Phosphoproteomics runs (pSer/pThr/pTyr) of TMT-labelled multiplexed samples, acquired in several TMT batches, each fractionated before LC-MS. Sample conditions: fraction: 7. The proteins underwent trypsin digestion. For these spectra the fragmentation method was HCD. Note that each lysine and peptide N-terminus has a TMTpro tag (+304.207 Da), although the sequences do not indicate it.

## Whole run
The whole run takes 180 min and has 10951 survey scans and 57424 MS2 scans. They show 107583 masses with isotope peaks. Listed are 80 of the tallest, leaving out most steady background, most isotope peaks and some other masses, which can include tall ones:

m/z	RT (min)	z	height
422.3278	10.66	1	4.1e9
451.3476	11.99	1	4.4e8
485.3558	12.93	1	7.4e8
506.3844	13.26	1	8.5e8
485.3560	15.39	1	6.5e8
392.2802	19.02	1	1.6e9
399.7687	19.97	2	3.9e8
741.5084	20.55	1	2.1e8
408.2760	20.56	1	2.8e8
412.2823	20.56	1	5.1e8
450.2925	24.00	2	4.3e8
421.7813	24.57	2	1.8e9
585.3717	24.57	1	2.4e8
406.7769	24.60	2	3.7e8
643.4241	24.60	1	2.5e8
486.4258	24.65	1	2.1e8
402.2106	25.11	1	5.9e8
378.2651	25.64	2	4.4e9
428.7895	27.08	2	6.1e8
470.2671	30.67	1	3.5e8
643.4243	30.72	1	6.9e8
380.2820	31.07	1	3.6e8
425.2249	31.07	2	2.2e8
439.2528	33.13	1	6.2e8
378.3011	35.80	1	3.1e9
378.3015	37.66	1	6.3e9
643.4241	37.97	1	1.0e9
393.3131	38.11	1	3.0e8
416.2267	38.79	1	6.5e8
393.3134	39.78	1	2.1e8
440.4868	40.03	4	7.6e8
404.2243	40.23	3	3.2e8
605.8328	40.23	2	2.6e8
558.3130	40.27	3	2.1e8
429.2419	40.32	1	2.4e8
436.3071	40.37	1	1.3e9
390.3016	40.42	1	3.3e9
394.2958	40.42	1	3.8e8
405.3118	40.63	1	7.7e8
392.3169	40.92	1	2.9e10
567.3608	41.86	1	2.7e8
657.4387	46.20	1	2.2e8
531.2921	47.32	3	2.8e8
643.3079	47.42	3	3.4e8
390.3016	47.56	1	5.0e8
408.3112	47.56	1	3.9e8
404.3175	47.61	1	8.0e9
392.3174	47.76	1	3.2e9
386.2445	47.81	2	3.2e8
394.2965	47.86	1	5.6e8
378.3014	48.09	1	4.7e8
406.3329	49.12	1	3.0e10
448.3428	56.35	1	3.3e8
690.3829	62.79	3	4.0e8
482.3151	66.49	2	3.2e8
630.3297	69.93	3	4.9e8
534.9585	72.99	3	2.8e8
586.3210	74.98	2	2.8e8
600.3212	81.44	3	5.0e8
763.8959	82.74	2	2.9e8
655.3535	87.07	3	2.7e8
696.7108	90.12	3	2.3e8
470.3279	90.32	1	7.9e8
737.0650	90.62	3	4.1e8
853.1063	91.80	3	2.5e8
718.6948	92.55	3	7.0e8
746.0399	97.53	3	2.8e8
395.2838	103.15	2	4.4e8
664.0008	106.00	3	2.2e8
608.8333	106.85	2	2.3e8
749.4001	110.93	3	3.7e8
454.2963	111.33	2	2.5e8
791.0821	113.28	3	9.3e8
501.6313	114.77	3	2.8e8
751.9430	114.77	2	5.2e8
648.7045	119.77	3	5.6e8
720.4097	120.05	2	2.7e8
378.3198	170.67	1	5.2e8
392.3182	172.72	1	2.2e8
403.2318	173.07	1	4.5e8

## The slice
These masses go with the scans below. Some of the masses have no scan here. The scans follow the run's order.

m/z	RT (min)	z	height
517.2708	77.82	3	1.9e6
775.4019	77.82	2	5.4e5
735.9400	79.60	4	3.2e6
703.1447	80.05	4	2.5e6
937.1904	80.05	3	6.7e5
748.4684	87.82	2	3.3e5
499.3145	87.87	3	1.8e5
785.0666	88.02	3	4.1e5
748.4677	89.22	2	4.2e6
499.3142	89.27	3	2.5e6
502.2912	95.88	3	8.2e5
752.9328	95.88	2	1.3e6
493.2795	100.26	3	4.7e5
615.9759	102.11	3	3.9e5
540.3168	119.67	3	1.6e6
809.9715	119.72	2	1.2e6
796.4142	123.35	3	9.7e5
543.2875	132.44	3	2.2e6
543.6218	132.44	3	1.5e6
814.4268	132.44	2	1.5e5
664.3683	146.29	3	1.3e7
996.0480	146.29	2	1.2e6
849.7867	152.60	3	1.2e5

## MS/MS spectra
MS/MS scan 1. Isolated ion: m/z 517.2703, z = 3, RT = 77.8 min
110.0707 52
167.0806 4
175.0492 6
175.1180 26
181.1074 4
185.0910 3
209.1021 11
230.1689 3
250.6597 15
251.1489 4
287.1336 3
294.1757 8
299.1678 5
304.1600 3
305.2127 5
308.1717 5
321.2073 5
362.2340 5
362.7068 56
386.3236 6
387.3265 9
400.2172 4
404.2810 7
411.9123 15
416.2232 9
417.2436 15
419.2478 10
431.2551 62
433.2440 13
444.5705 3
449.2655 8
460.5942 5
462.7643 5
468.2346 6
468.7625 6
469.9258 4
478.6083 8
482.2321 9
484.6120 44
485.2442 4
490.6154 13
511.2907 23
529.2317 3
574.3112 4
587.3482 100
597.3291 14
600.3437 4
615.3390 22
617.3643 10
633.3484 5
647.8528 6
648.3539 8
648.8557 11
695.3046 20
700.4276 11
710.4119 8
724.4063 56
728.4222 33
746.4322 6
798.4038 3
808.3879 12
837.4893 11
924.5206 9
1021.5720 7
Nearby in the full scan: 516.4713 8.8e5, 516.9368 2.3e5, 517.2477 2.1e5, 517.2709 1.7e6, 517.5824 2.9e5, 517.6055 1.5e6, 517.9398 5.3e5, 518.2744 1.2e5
Call: GS[Phospho]PSLHAVLER
Estimated confidence: confident
Peak assignments:
m/z 110.0707: imm H
m/z 167.0806: internal PS-H2O
m/z 175.1180: y1+
m/z 181.1074: internal HA-CO
m/z 185.0910: internal PS
m/z 209.1021: internal HA
m/z 251.1489: internal LH
m/z 287.1336: y2-NH3+
m/z 294.1757: y5++
m/z 304.1600: y2+
m/z 305.2127: cleaved tag
m/z 308.1717: internal HAV
m/z 362.2340: b1+
m/z 362.7068: y6++
m/z 400.2172: y3-NH3+
m/z 417.2436: y3+
m/z 419.2478: y7++
m/z 431.2551: b2-H3PO4+
m/z 433.2440: b6-H3PO4++
m/z 462.7643: y8++
m/z 468.7625: b7-H3PO4++
m/z 482.2321: b6++
m/z 484.6120: precursor-H3PO4+++
m/z 511.2907: y9++
m/z 529.2317: b2+
m/z 587.3482: y5+
m/z 615.3390: b4-H3PO4+
m/z 695.3046: b4-H2O+
m/z 724.4063: y6+
m/z 728.4222: b5-H3PO4+
m/z 808.3879: b5-H2O+
m/z 837.4893: y7+
m/z 924.5206: y8+
m/z 1021.5720: y9+

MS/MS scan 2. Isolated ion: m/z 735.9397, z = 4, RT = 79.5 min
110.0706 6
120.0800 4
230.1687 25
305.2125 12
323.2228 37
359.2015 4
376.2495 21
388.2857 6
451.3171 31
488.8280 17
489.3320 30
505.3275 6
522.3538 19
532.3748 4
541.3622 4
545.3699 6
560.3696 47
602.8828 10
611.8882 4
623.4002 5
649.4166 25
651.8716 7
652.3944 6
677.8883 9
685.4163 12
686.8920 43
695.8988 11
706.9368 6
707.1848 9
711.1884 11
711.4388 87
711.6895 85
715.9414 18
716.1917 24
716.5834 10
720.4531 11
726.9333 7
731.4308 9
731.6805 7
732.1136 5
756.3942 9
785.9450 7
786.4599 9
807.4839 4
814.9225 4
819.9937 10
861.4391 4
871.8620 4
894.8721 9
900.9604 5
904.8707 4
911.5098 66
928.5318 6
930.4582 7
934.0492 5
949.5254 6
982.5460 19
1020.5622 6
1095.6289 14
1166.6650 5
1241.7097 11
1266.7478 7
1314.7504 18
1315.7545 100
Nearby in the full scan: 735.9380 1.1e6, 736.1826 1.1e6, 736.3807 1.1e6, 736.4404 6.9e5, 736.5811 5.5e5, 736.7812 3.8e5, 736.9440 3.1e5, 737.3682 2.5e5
Call: RKT[Phospho]LDTEVVEKPTK
Estimated confidence: likely
Peak assignments:
m/z 305.2125: cleaved tag
m/z 451.3171: y1+
m/z 488.8280: b3-H3PO4++
m/z 541.3622: y4++
m/z 545.3699: b4-H3PO4++
m/z 602.8828: b5-H3PO4++
m/z 649.4166: y3+
m/z 651.8716: b5++
m/z 711.4388: precursor-H3PO4++++
m/z 711.6895: precursor-H3PO4++++ isotope
m/z 731.4308: precursor-H2O++++
m/z 731.6805: precursor-NH3++++
m/z 819.9937: y9++
m/z 934.0492: y11++

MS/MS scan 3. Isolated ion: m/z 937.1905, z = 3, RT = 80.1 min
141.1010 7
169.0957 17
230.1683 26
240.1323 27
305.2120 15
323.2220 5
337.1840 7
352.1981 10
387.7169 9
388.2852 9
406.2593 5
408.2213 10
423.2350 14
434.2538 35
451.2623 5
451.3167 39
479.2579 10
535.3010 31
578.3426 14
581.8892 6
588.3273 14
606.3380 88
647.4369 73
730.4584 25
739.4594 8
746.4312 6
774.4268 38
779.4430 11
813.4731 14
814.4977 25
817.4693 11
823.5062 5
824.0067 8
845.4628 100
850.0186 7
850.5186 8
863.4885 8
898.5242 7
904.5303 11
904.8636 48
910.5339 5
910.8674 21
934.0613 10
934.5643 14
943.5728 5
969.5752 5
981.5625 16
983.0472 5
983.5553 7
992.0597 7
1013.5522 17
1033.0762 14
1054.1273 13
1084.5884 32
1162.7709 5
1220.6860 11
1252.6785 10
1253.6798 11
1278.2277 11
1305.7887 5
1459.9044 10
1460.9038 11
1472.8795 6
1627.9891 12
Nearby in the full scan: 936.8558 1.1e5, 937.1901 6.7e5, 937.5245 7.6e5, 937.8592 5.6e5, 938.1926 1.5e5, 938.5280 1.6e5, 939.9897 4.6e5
Call: ETAPAAPAAPAPAEKT[Phospho]PVK
Estimated confidence: confident
Peak assignments:
m/z 141.1010: internal AP-CO
m/z 169.0957: internal AP
m/z 240.1323: internal APA
m/z 305.2120: cleaved tag
m/z 337.1840: internal PAAP
m/z 406.2593: a1+
m/z 408.2213: internal PAAPA
m/z 434.2538: b1+
m/z 451.3167: y1+
m/z 479.2579: internal PAAPAA
m/z 535.3010: b2+
m/z 578.3426: a3+
m/z 581.8892: y5-H3PO4++
m/z 588.3273: b3-H2O+
m/z 606.3380: b3+
m/z 647.4369: y3+
m/z 730.4584: y8-H3PO4++
m/z 746.4312: a5+
m/z 774.4268: b5+
m/z 779.4430: y8++
m/z 814.4977: y10-H3PO4++
m/z 817.4693: a6+
m/z 845.4628: b6+
m/z 850.0186: y11-H3PO4++
m/z 850.5186: y11-H3PO4++ isotope
m/z 863.4885: y10++
m/z 898.5242: internal PAPAEK
m/z 904.5303: precursor-H3PO4+++
m/z 934.0613: y13-H3PO4++
m/z 934.5643: y13-H3PO4++ isotope
m/z 969.5752: y14-H3PO4++
m/z 983.0472: y13++
m/z 983.5553: y13++ isotope
m/z 1013.5522: b8+
m/z 1033.0762: b16-H3PO4++
m/z 1084.5884: b9+
m/z 1162.7709: y5-H3PO4+
m/z 1252.6785: b11+
m/z 1253.6798: b11+ isotope
m/z 1459.9044: y8-H3PO4+
m/z 1460.9038: y8-H3PO4+ isotope
m/z 1627.9891: y10-H3PO4+

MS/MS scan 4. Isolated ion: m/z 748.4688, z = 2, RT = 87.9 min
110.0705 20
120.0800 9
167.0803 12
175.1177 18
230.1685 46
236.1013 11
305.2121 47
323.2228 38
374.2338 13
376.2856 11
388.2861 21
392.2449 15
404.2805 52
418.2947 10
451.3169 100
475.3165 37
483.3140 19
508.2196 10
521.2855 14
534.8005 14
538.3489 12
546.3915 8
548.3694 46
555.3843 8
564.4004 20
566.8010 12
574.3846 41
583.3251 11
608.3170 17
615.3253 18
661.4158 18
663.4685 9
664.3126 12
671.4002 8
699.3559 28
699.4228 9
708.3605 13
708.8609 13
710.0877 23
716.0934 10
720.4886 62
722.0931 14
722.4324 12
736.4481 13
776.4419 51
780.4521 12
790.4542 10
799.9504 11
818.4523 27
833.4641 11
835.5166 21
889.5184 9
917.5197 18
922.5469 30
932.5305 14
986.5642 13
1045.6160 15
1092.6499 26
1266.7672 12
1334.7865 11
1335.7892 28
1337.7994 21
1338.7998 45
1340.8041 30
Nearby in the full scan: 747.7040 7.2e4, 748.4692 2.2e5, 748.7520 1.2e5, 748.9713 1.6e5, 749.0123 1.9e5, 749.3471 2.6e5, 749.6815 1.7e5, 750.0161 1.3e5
Call: VAVSDGVIK
Estimated confidence: confident
Peak assignments:
m/z 305.2121: cleaved tag
m/z 376.2856: a1+
m/z 404.2805: b1+
m/z 451.3169: y1+
m/z 475.3165: b2+
m/z 546.3915: a3+
m/z 564.4004: y2+
m/z 574.3846: b3+
m/z 661.4158: b4+
m/z 663.4685: y3+
m/z 720.4886: y4+
m/z 776.4419: b5+
m/z 833.4641: b6+
m/z 835.5166: y5+
m/z 922.5469: y6+
m/z 932.5305: b7+
m/z 1045.6160: b8+
m/z 1092.6499: y8+

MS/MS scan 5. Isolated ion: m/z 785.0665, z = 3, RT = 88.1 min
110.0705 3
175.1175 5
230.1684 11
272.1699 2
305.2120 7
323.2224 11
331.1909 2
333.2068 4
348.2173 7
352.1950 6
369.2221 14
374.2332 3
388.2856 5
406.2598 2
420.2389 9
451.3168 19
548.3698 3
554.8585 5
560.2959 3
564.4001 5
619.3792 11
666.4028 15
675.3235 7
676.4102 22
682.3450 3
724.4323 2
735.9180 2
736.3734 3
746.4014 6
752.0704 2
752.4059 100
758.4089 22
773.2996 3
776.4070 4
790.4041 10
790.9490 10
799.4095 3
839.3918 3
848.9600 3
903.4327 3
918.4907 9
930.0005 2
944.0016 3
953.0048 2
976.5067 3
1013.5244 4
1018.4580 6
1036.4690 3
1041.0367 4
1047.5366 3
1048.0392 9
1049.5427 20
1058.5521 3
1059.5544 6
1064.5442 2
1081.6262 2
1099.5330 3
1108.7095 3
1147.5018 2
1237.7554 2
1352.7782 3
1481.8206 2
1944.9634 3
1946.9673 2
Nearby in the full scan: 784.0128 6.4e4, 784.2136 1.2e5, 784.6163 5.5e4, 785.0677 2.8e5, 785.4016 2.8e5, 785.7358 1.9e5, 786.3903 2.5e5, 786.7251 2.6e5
Call: DAS[Phospho]DVEDEKPPLPPR
Estimated confidence: probable
Peak assignments:
m/z 175.1175: y1+
m/z 272.1699: y2+
m/z 305.2120: cleaved tag
m/z 352.1950: y3-NH3+
m/z 369.2221: y3+
m/z 420.2389: b1+
m/z 554.8585: y7++
m/z 560.2959: b3-H3PO4+
m/z 619.3792: y8++
m/z 675.3235: b4-H3PO4+
m/z 676.4102: y6+
m/z 752.4059: precursor-H3PO4+++
m/z 773.2996: b4+
m/z 790.4041: b9-H3PO4++
m/z 790.9490: y11++
m/z 839.3918: b9++
m/z 903.4327: b6-H3PO4+
m/z 918.4907: y14-H3PO4++
m/z 944.0016: b12-H3PO4++
m/z 1018.4580: b7-H3PO4+
m/z 1108.7095: y7+
m/z 1147.5018: b8-H3PO4+
m/z 1237.7554: y8+
m/z 1352.7782: y9+
m/z 1481.8206: y10+

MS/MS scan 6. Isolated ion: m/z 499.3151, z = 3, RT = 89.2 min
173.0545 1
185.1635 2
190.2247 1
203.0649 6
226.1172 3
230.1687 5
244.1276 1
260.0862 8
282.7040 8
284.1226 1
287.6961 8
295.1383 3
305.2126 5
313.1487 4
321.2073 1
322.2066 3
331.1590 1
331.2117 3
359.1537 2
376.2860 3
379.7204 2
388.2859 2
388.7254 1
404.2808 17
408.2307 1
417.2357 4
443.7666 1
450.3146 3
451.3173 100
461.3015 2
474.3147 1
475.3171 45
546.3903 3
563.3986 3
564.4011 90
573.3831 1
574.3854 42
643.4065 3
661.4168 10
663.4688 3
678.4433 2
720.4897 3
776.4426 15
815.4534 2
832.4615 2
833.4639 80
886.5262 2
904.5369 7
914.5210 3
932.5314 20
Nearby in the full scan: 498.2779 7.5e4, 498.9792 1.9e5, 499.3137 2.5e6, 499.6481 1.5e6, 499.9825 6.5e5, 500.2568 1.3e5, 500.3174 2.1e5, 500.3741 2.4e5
Same neutral mass as scan 4, in a different charge state. Shared peaks include that scan's b4+, b5+, b6+, b7+, y1+, y2+, y3+ and y4+.
Call: VAVSDGVIK
Estimated confidence: confident
Peak assignments:
m/z 173.0545: internal DG
m/z 203.0649: internal SD
m/z 260.0862: internal SDG
m/z 282.7040: y2++
m/z 305.2126: cleaved tag
m/z 359.1537: internal VSDG
m/z 376.2860: a1+
m/z 404.2808: b1+
m/z 451.3173: y1+
m/z 475.3171: b2+
m/z 546.3903: a3+
m/z 564.4011: y2+
m/z 574.3854: b3+
m/z 643.4065: b4-H2O+
m/z 661.4168: b4+
m/z 663.4688: y3+
m/z 720.4897: y4+
m/z 776.4426: b5+
m/z 815.4534: b6-H2O+
m/z 833.4639: b6+
m/z 904.5369: y6-H2O+
m/z 914.5210: b7-H2O+
m/z 932.5314: b7+

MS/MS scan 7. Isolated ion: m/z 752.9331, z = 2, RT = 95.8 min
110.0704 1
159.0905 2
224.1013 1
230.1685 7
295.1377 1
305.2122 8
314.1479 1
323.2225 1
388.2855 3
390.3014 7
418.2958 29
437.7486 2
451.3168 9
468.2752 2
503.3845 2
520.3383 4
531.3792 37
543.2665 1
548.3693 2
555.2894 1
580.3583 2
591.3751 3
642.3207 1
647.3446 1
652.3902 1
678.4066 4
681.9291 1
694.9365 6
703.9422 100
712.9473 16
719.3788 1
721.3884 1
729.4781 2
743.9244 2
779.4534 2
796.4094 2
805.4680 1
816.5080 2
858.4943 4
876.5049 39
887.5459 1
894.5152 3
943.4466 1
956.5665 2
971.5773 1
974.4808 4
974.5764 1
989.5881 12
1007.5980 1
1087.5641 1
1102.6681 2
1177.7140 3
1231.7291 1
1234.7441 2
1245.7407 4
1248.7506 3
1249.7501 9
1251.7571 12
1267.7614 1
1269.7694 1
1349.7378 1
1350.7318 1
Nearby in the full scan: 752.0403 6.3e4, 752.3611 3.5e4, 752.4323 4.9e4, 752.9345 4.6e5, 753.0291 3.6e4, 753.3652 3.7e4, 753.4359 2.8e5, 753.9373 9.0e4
Call: IIPTSAS[Phospho]K
Estimated confidence: confident
Peak assignments:
m/z 305.2122: cleaved tag
m/z 390.3014: a1+
m/z 418.2958: b1+
m/z 451.3168: y1+
m/z 503.3845: a2+
m/z 520.3383: y2-H3PO4+
m/z 531.3792: b2+
m/z 591.3751: y3-H3PO4+
m/z 678.4066: y4-H3PO4+
m/z 703.9422: precursor-H3PO4++
m/z 729.4781: b4+
m/z 743.9244: precursor-H2O++
m/z 779.4534: y5-H3PO4+
m/z 816.5080: b5+
m/z 876.5049: y6-H3PO4+
m/z 887.5459: b6+
m/z 956.5665: b7-H3PO4+
m/z 974.4808: y6+
m/z 989.5881: y7-H3PO4+
m/z 1087.5641: y7+

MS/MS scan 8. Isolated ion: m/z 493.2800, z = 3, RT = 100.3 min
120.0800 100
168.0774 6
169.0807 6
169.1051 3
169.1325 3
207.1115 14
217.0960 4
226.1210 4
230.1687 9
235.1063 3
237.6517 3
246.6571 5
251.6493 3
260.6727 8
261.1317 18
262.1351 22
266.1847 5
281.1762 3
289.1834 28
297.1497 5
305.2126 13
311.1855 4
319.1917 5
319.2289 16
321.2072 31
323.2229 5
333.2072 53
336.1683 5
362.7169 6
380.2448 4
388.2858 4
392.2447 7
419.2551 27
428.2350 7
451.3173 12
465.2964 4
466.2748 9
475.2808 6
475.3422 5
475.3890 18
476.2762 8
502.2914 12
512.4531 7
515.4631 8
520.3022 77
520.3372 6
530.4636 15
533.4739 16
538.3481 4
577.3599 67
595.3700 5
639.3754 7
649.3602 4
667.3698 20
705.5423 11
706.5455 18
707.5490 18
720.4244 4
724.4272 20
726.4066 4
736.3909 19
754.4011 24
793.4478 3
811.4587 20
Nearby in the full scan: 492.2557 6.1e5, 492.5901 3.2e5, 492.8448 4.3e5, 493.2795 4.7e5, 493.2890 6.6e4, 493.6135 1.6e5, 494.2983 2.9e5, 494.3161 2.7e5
Call: no reliable match

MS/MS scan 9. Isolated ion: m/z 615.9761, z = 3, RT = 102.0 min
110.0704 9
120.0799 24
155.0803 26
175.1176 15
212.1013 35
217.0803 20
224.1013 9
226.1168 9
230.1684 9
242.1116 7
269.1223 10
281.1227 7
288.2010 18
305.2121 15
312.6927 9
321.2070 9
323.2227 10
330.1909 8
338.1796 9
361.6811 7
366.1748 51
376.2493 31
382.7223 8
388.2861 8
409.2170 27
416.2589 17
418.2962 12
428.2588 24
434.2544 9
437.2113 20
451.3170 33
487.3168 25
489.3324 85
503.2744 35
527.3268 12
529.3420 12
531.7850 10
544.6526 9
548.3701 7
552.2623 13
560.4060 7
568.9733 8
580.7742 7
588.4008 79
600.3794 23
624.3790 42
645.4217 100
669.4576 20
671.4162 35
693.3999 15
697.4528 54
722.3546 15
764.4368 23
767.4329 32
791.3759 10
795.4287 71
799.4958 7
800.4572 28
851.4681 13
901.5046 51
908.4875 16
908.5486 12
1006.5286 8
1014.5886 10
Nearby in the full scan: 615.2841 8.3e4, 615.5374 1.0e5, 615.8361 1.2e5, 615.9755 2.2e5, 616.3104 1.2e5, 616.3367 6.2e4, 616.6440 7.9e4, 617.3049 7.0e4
Call: ALVGPGSAS[Phospho]PVAS[Phospho]IR
Estimated confidence: probable
Peak assignments:
m/z 175.1176: y1+
m/z 212.1013: internal GPG
m/z 224.1013: internal PGS-H2O
m/z 242.1116: internal PGS
m/z 288.2010: y2+
m/z 305.2121: cleaved tag
m/z 312.6927: y6-H3PO4++
m/z 361.6811: y6++
m/z 376.2493: b1+
m/z 428.2588: y4-H3PO4+
m/z 489.3324: b2+
m/z 527.3268: y5-H3PO4+
m/z 552.2623: y11-H3PO4++
m/z 560.4060: a3+
m/z 580.7742: y12-H3PO4++
m/z 588.4008: b3+
m/z 624.3790: y6-H3PO4+
m/z 645.4217: b4+
m/z 722.3546: y6+
m/z 791.3759: y7-H3PO4+
m/z 799.4958: b6+

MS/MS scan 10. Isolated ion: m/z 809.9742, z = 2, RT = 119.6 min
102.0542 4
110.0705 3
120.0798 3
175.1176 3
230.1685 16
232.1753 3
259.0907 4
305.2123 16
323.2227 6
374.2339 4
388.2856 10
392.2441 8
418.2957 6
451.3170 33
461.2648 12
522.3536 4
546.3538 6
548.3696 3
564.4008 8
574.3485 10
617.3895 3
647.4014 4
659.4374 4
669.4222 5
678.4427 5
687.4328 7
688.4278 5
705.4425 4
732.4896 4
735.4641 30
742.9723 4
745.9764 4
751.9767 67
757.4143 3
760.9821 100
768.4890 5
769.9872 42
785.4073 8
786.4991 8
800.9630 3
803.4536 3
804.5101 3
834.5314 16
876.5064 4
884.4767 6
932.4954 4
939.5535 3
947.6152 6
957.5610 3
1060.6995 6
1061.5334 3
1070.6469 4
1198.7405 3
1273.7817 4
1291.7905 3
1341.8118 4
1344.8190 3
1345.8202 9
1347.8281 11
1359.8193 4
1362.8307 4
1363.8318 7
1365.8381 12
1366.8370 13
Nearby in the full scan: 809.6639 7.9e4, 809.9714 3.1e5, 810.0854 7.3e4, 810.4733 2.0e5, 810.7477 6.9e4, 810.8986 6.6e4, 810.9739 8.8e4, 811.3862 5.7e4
Call: SS[Phospho]LLVGNLK
Estimated confidence: probable
Peak assignments:
m/z 305.2123: cleaved tag
m/z 392.2441: b1+
m/z 451.3170: y1+
m/z 461.2648: b2-H3PO4+
m/z 564.4008: y2+
m/z 574.3485: b3-H3PO4+
m/z 678.4427: y3+
m/z 687.4328: b4-H3PO4+
m/z 735.4641: y4+
m/z 757.4143: a4+
m/z 760.9821: precursor-H3PO4++
m/z 785.4073: b4+
m/z 786.4991: b5-H3PO4+
m/z 800.9630: precursor-H2O++
m/z 834.5314: y5+
m/z 884.4767: b5+
m/z 947.6152: y6+
m/z 957.5610: b7-H3PO4+
m/z 1060.6995: y7+
m/z 1070.6469: b8-H3PO4+

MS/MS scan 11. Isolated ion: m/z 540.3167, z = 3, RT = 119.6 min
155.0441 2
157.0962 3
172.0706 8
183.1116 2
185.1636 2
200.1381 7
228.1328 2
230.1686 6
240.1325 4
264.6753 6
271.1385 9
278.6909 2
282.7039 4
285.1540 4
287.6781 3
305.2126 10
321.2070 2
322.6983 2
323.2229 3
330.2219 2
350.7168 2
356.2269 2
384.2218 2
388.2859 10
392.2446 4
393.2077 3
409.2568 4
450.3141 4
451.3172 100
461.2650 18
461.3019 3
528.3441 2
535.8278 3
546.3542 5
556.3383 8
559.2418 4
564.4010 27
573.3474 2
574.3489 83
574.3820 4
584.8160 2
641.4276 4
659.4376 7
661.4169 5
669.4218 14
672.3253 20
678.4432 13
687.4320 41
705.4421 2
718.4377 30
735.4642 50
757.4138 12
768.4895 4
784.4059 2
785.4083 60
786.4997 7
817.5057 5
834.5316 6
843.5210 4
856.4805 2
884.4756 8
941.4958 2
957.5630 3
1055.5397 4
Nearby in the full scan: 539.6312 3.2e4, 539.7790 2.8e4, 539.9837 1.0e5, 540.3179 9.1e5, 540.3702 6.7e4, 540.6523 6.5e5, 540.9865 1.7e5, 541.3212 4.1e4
The same neutral mass as scan 10, at another charge and at about the same time. Shared peaks include that scan's b1+, b4+, b5+, y1+, y2+, y3+, y4+ and y5+.
Call: SS[Phospho]LLVGNLK
Estimated confidence: confident
Peak assignments:
m/z 157.0962: internal VG
m/z 172.0706: internal GN
m/z 200.1381: internal NL-CO
m/z 228.1328: internal NL
m/z 271.1385: internal VGN
m/z 282.7039: y2++
m/z 285.1540: internal GNL
m/z 305.2126: cleaved tag
m/z 384.2218: internal LVGN
m/z 392.2446: b1+
m/z 409.2568: y5-NH3++
m/z 451.3172: y1+
m/z 461.2650: b2-H3PO4+
m/z 559.2418: b2+
m/z 564.4010: y2+
m/z 574.3489: b3-H3PO4+
m/z 661.4169: y3-NH3+
m/z 672.3253: b3+
m/z 678.4432: y3+
m/z 687.4320: b4-H3PO4+
m/z 718.4377: y4-NH3+
m/z 735.4642: y4+
m/z 757.4138: a4+
m/z 785.4083: b4+
m/z 786.4997: b5-H3PO4+
m/z 817.5057: y5-NH3+
m/z 834.5316: y5+
m/z 843.5210: b6-H3PO4+
m/z 856.4805: a5+
m/z 884.4756: b5+
m/z 941.4958: b6+
m/z 957.5630: b7-H3PO4+
m/z 1055.5397: b7+

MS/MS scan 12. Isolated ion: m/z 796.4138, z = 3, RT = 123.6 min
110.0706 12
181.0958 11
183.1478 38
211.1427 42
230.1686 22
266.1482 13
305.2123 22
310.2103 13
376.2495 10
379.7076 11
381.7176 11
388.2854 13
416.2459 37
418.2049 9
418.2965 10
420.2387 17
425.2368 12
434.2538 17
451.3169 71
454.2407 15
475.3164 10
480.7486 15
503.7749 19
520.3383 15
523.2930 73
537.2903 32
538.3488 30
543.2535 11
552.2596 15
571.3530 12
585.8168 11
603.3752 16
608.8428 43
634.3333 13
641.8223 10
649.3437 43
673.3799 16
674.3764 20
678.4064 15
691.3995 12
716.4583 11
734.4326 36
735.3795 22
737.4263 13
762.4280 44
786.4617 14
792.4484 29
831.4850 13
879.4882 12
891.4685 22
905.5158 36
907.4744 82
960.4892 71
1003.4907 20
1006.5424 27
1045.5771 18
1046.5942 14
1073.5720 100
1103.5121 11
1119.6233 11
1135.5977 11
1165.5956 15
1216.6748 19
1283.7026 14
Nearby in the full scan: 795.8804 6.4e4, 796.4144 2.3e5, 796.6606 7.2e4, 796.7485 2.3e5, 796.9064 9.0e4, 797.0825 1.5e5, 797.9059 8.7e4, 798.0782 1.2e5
Call: DPGVITYDLPT[Phospho]PPGEK
Estimated confidence: likely
Other candidates: DPGVITY[Phospho]DLPTPPGEK [unlikely]; DPGVIT[Phospho]YDLPTPPGEK [unlikely]
Localization is not certain.
Peak assignments under the best match:
m/z 305.2123: cleaved tag
m/z 416.2459: y5++
m/z 420.2387: b1+
m/z 451.3169: y1+
m/z 673.3799: b4+
m/z 734.4326: y4+
m/z 786.4617: b5+
m/z 831.4850: y5+
m/z 1165.5956: b8+

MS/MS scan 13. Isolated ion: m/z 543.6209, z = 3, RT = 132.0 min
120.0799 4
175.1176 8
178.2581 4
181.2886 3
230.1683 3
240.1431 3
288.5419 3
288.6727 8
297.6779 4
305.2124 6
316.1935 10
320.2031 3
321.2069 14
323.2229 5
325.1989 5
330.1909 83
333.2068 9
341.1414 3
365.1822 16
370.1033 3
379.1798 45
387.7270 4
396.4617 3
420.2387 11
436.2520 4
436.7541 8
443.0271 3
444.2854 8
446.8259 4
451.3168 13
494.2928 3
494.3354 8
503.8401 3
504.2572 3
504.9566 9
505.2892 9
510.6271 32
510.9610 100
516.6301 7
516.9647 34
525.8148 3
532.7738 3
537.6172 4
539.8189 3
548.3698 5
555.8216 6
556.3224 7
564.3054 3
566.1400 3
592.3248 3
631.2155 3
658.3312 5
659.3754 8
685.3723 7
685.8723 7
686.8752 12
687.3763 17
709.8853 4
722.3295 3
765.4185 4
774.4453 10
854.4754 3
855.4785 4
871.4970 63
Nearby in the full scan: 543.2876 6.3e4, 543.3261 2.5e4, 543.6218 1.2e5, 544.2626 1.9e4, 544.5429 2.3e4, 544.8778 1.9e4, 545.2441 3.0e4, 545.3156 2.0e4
Call: no reliable match

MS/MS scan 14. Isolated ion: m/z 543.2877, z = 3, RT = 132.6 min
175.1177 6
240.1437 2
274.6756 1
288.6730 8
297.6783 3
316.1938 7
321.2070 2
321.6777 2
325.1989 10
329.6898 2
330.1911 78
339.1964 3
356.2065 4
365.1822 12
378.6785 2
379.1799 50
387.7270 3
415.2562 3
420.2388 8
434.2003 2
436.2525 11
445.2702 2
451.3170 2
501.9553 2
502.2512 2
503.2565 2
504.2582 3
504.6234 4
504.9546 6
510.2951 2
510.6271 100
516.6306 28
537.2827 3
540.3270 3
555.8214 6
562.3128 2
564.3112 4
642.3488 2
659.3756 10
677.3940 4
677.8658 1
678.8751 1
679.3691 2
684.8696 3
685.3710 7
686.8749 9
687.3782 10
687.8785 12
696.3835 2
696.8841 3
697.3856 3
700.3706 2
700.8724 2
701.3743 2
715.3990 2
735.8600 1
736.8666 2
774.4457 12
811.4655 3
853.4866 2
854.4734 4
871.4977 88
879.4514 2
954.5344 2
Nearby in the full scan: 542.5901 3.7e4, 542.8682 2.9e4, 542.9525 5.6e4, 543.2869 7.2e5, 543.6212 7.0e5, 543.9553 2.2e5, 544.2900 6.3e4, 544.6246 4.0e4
Call: S[Phospho]ERPPIFEIR
Estimated confidence: probable
Peak assignments:
m/z 175.1177: y1+
m/z 330.1911: b3-H3PO4++
m/z 339.1964: y5++
m/z 379.1799: b3++
m/z 387.7270: y6++
m/z 436.2525: y7++
m/z 510.6271: precursor-H3PO4+++
m/z 537.2827: precursor-H2O+++
m/z 564.3112: y4+
m/z 659.3756: b3-H3PO4+
m/z 677.3940: y5+
m/z 697.3856: internal PPIFEI
m/z 774.4457: y6+
m/z 853.4866: b5-H3PO4+
m/z 854.4734: y7-NH3+
m/z 871.4977: y7+

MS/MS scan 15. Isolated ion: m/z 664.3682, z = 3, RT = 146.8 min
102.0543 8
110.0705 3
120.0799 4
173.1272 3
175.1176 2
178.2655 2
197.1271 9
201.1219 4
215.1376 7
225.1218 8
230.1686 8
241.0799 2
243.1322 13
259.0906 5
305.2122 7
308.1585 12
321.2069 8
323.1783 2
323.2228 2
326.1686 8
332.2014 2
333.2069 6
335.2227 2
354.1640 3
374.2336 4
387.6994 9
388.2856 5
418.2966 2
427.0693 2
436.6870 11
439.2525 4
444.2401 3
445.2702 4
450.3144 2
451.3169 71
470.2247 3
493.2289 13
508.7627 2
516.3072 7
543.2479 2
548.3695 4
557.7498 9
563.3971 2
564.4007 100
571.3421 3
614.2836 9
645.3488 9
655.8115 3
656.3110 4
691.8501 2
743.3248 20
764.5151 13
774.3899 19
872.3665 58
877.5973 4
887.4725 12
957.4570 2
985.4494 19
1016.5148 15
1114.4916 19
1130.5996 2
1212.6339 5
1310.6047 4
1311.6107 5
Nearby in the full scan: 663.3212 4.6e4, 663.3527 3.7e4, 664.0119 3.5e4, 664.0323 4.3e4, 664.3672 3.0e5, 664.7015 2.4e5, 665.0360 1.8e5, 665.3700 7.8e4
Call: S[Phospho]AAEELELTVLK
Estimated confidence: confident
Peak assignments:
m/z 102.0543: imm E
m/z 173.1272: internal TV-CO
m/z 197.1271: internal LT-H2O
m/z 201.1219: internal TV
m/z 215.1376: internal LT
m/z 225.1218: internal EL-H2O
m/z 241.0799: internal EE-H2O
m/z 243.1322: internal EL
m/z 259.0906: internal EE
m/z 305.2122: cleaved tag
m/z 445.2702: b2-H3PO4+
m/z 451.3169: y1+
m/z 516.3072: b3-H3PO4+
m/z 543.2479: b2+
m/z 564.4007: y2+
m/z 614.2836: b3+
m/z 645.3488: b4-H3PO4+
m/z 743.3248: b4+
m/z 764.5151: y4+
m/z 774.3899: b5-H3PO4+
m/z 872.3665: b5+
m/z 877.5973: y5+
m/z 887.4725: b6-H3PO4+
m/z 957.4570: a6+
m/z 985.4494: b6+
m/z 1016.5148: b7-H3PO4+
m/z 1114.4916: b7+
m/z 1310.6047: b9-H2O+
m/z 1311.6107: b9-H2O+ isotope

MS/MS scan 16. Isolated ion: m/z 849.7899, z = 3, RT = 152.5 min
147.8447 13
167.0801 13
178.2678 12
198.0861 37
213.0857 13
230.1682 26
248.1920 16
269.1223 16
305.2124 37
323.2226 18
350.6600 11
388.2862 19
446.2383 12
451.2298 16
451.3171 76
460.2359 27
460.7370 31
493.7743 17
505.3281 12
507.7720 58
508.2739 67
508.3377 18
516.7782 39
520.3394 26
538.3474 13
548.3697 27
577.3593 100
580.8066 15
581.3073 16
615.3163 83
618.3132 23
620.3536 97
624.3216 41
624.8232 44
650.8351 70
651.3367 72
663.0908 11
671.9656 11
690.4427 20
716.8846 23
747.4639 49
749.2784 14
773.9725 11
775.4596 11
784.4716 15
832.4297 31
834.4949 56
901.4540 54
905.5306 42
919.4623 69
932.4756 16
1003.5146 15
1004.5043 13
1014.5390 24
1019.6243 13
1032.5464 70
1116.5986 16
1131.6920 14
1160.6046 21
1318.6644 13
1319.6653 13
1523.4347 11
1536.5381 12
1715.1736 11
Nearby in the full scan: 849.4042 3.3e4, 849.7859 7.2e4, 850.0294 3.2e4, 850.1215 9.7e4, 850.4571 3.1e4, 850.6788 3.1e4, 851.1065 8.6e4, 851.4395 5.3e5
Call: SIDPDSIQSALLASGLGS[Phospho]K
Estimated confidence: confident
Peak assignments:
m/z 213.0857: internal DP
m/z 305.2124: cleaved tag
m/z 451.3171: y1+
m/z 505.3281: b2+
m/z 520.3394: y2-H3PO4+
m/z 577.3593: y3-H3PO4+
m/z 618.3132: y2+
m/z 620.3536: b3+
m/z 690.4427: y4-H3PO4+
m/z 747.4639: y5-H3PO4+
m/z 832.4297: b5+
m/z 834.4949: y6-H3PO4+
m/z 901.4540: b6-H2O+
m/z 905.5306: y7-H3PO4+
m/z 919.4623: b6+
m/z 932.4756: y6+
m/z 1003.5146: y7+
m/z 1014.5390: b7-H2O+
m/z 1032.5464: b7+
m/z 1116.5986: y8+
m/z 1131.6920: y9-H3PO4+
m/z 1160.6046: b8+
m/z 1318.6644: b10+
m/z 1319.6653: b10+ isotope

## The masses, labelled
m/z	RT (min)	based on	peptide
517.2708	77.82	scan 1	GS[Phospho]PSLHAVLER
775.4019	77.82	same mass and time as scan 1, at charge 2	GS[Phospho]PSLHAVLER
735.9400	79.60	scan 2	RKT[Phospho]LDTEVVEKPTK (uncertain)
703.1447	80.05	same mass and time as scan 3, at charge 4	ETAPAAPAAPAPAEKT[Phospho]PVK
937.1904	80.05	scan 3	ETAPAAPAAPAPAEKT[Phospho]PVK
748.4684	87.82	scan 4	VAVSDGVIK
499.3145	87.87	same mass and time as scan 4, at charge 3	VAVSDGVIK
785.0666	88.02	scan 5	DAS[Phospho]DVEDEKPPLPPR
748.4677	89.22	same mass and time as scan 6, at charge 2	VAVSDGVIK
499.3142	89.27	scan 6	VAVSDGVIK
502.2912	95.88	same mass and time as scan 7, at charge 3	IIPTSAS[Phospho]K
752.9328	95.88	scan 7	IIPTSAS[Phospho]K
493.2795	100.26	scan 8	unknown
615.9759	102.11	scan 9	ALVGPGSAS[Phospho]PVAS[Phospho]IR
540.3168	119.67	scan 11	SS[Phospho]LLVGNLK
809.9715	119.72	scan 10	SS[Phospho]LLVGNLK
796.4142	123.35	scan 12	DPGVITYDLPT[Phospho]PPGEK (site uncertain)
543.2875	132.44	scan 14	S[Phospho]ERPPIFEIR
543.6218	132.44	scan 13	unknown
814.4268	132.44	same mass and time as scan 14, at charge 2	S[Phospho]ERPPIFEIR
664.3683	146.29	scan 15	S[Phospho]AAEELELTVLK
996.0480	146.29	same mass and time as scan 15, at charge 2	S[Phospho]AAEELELTVLK
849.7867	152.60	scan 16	SIDPDSIQSALLASGLGS[Phospho]K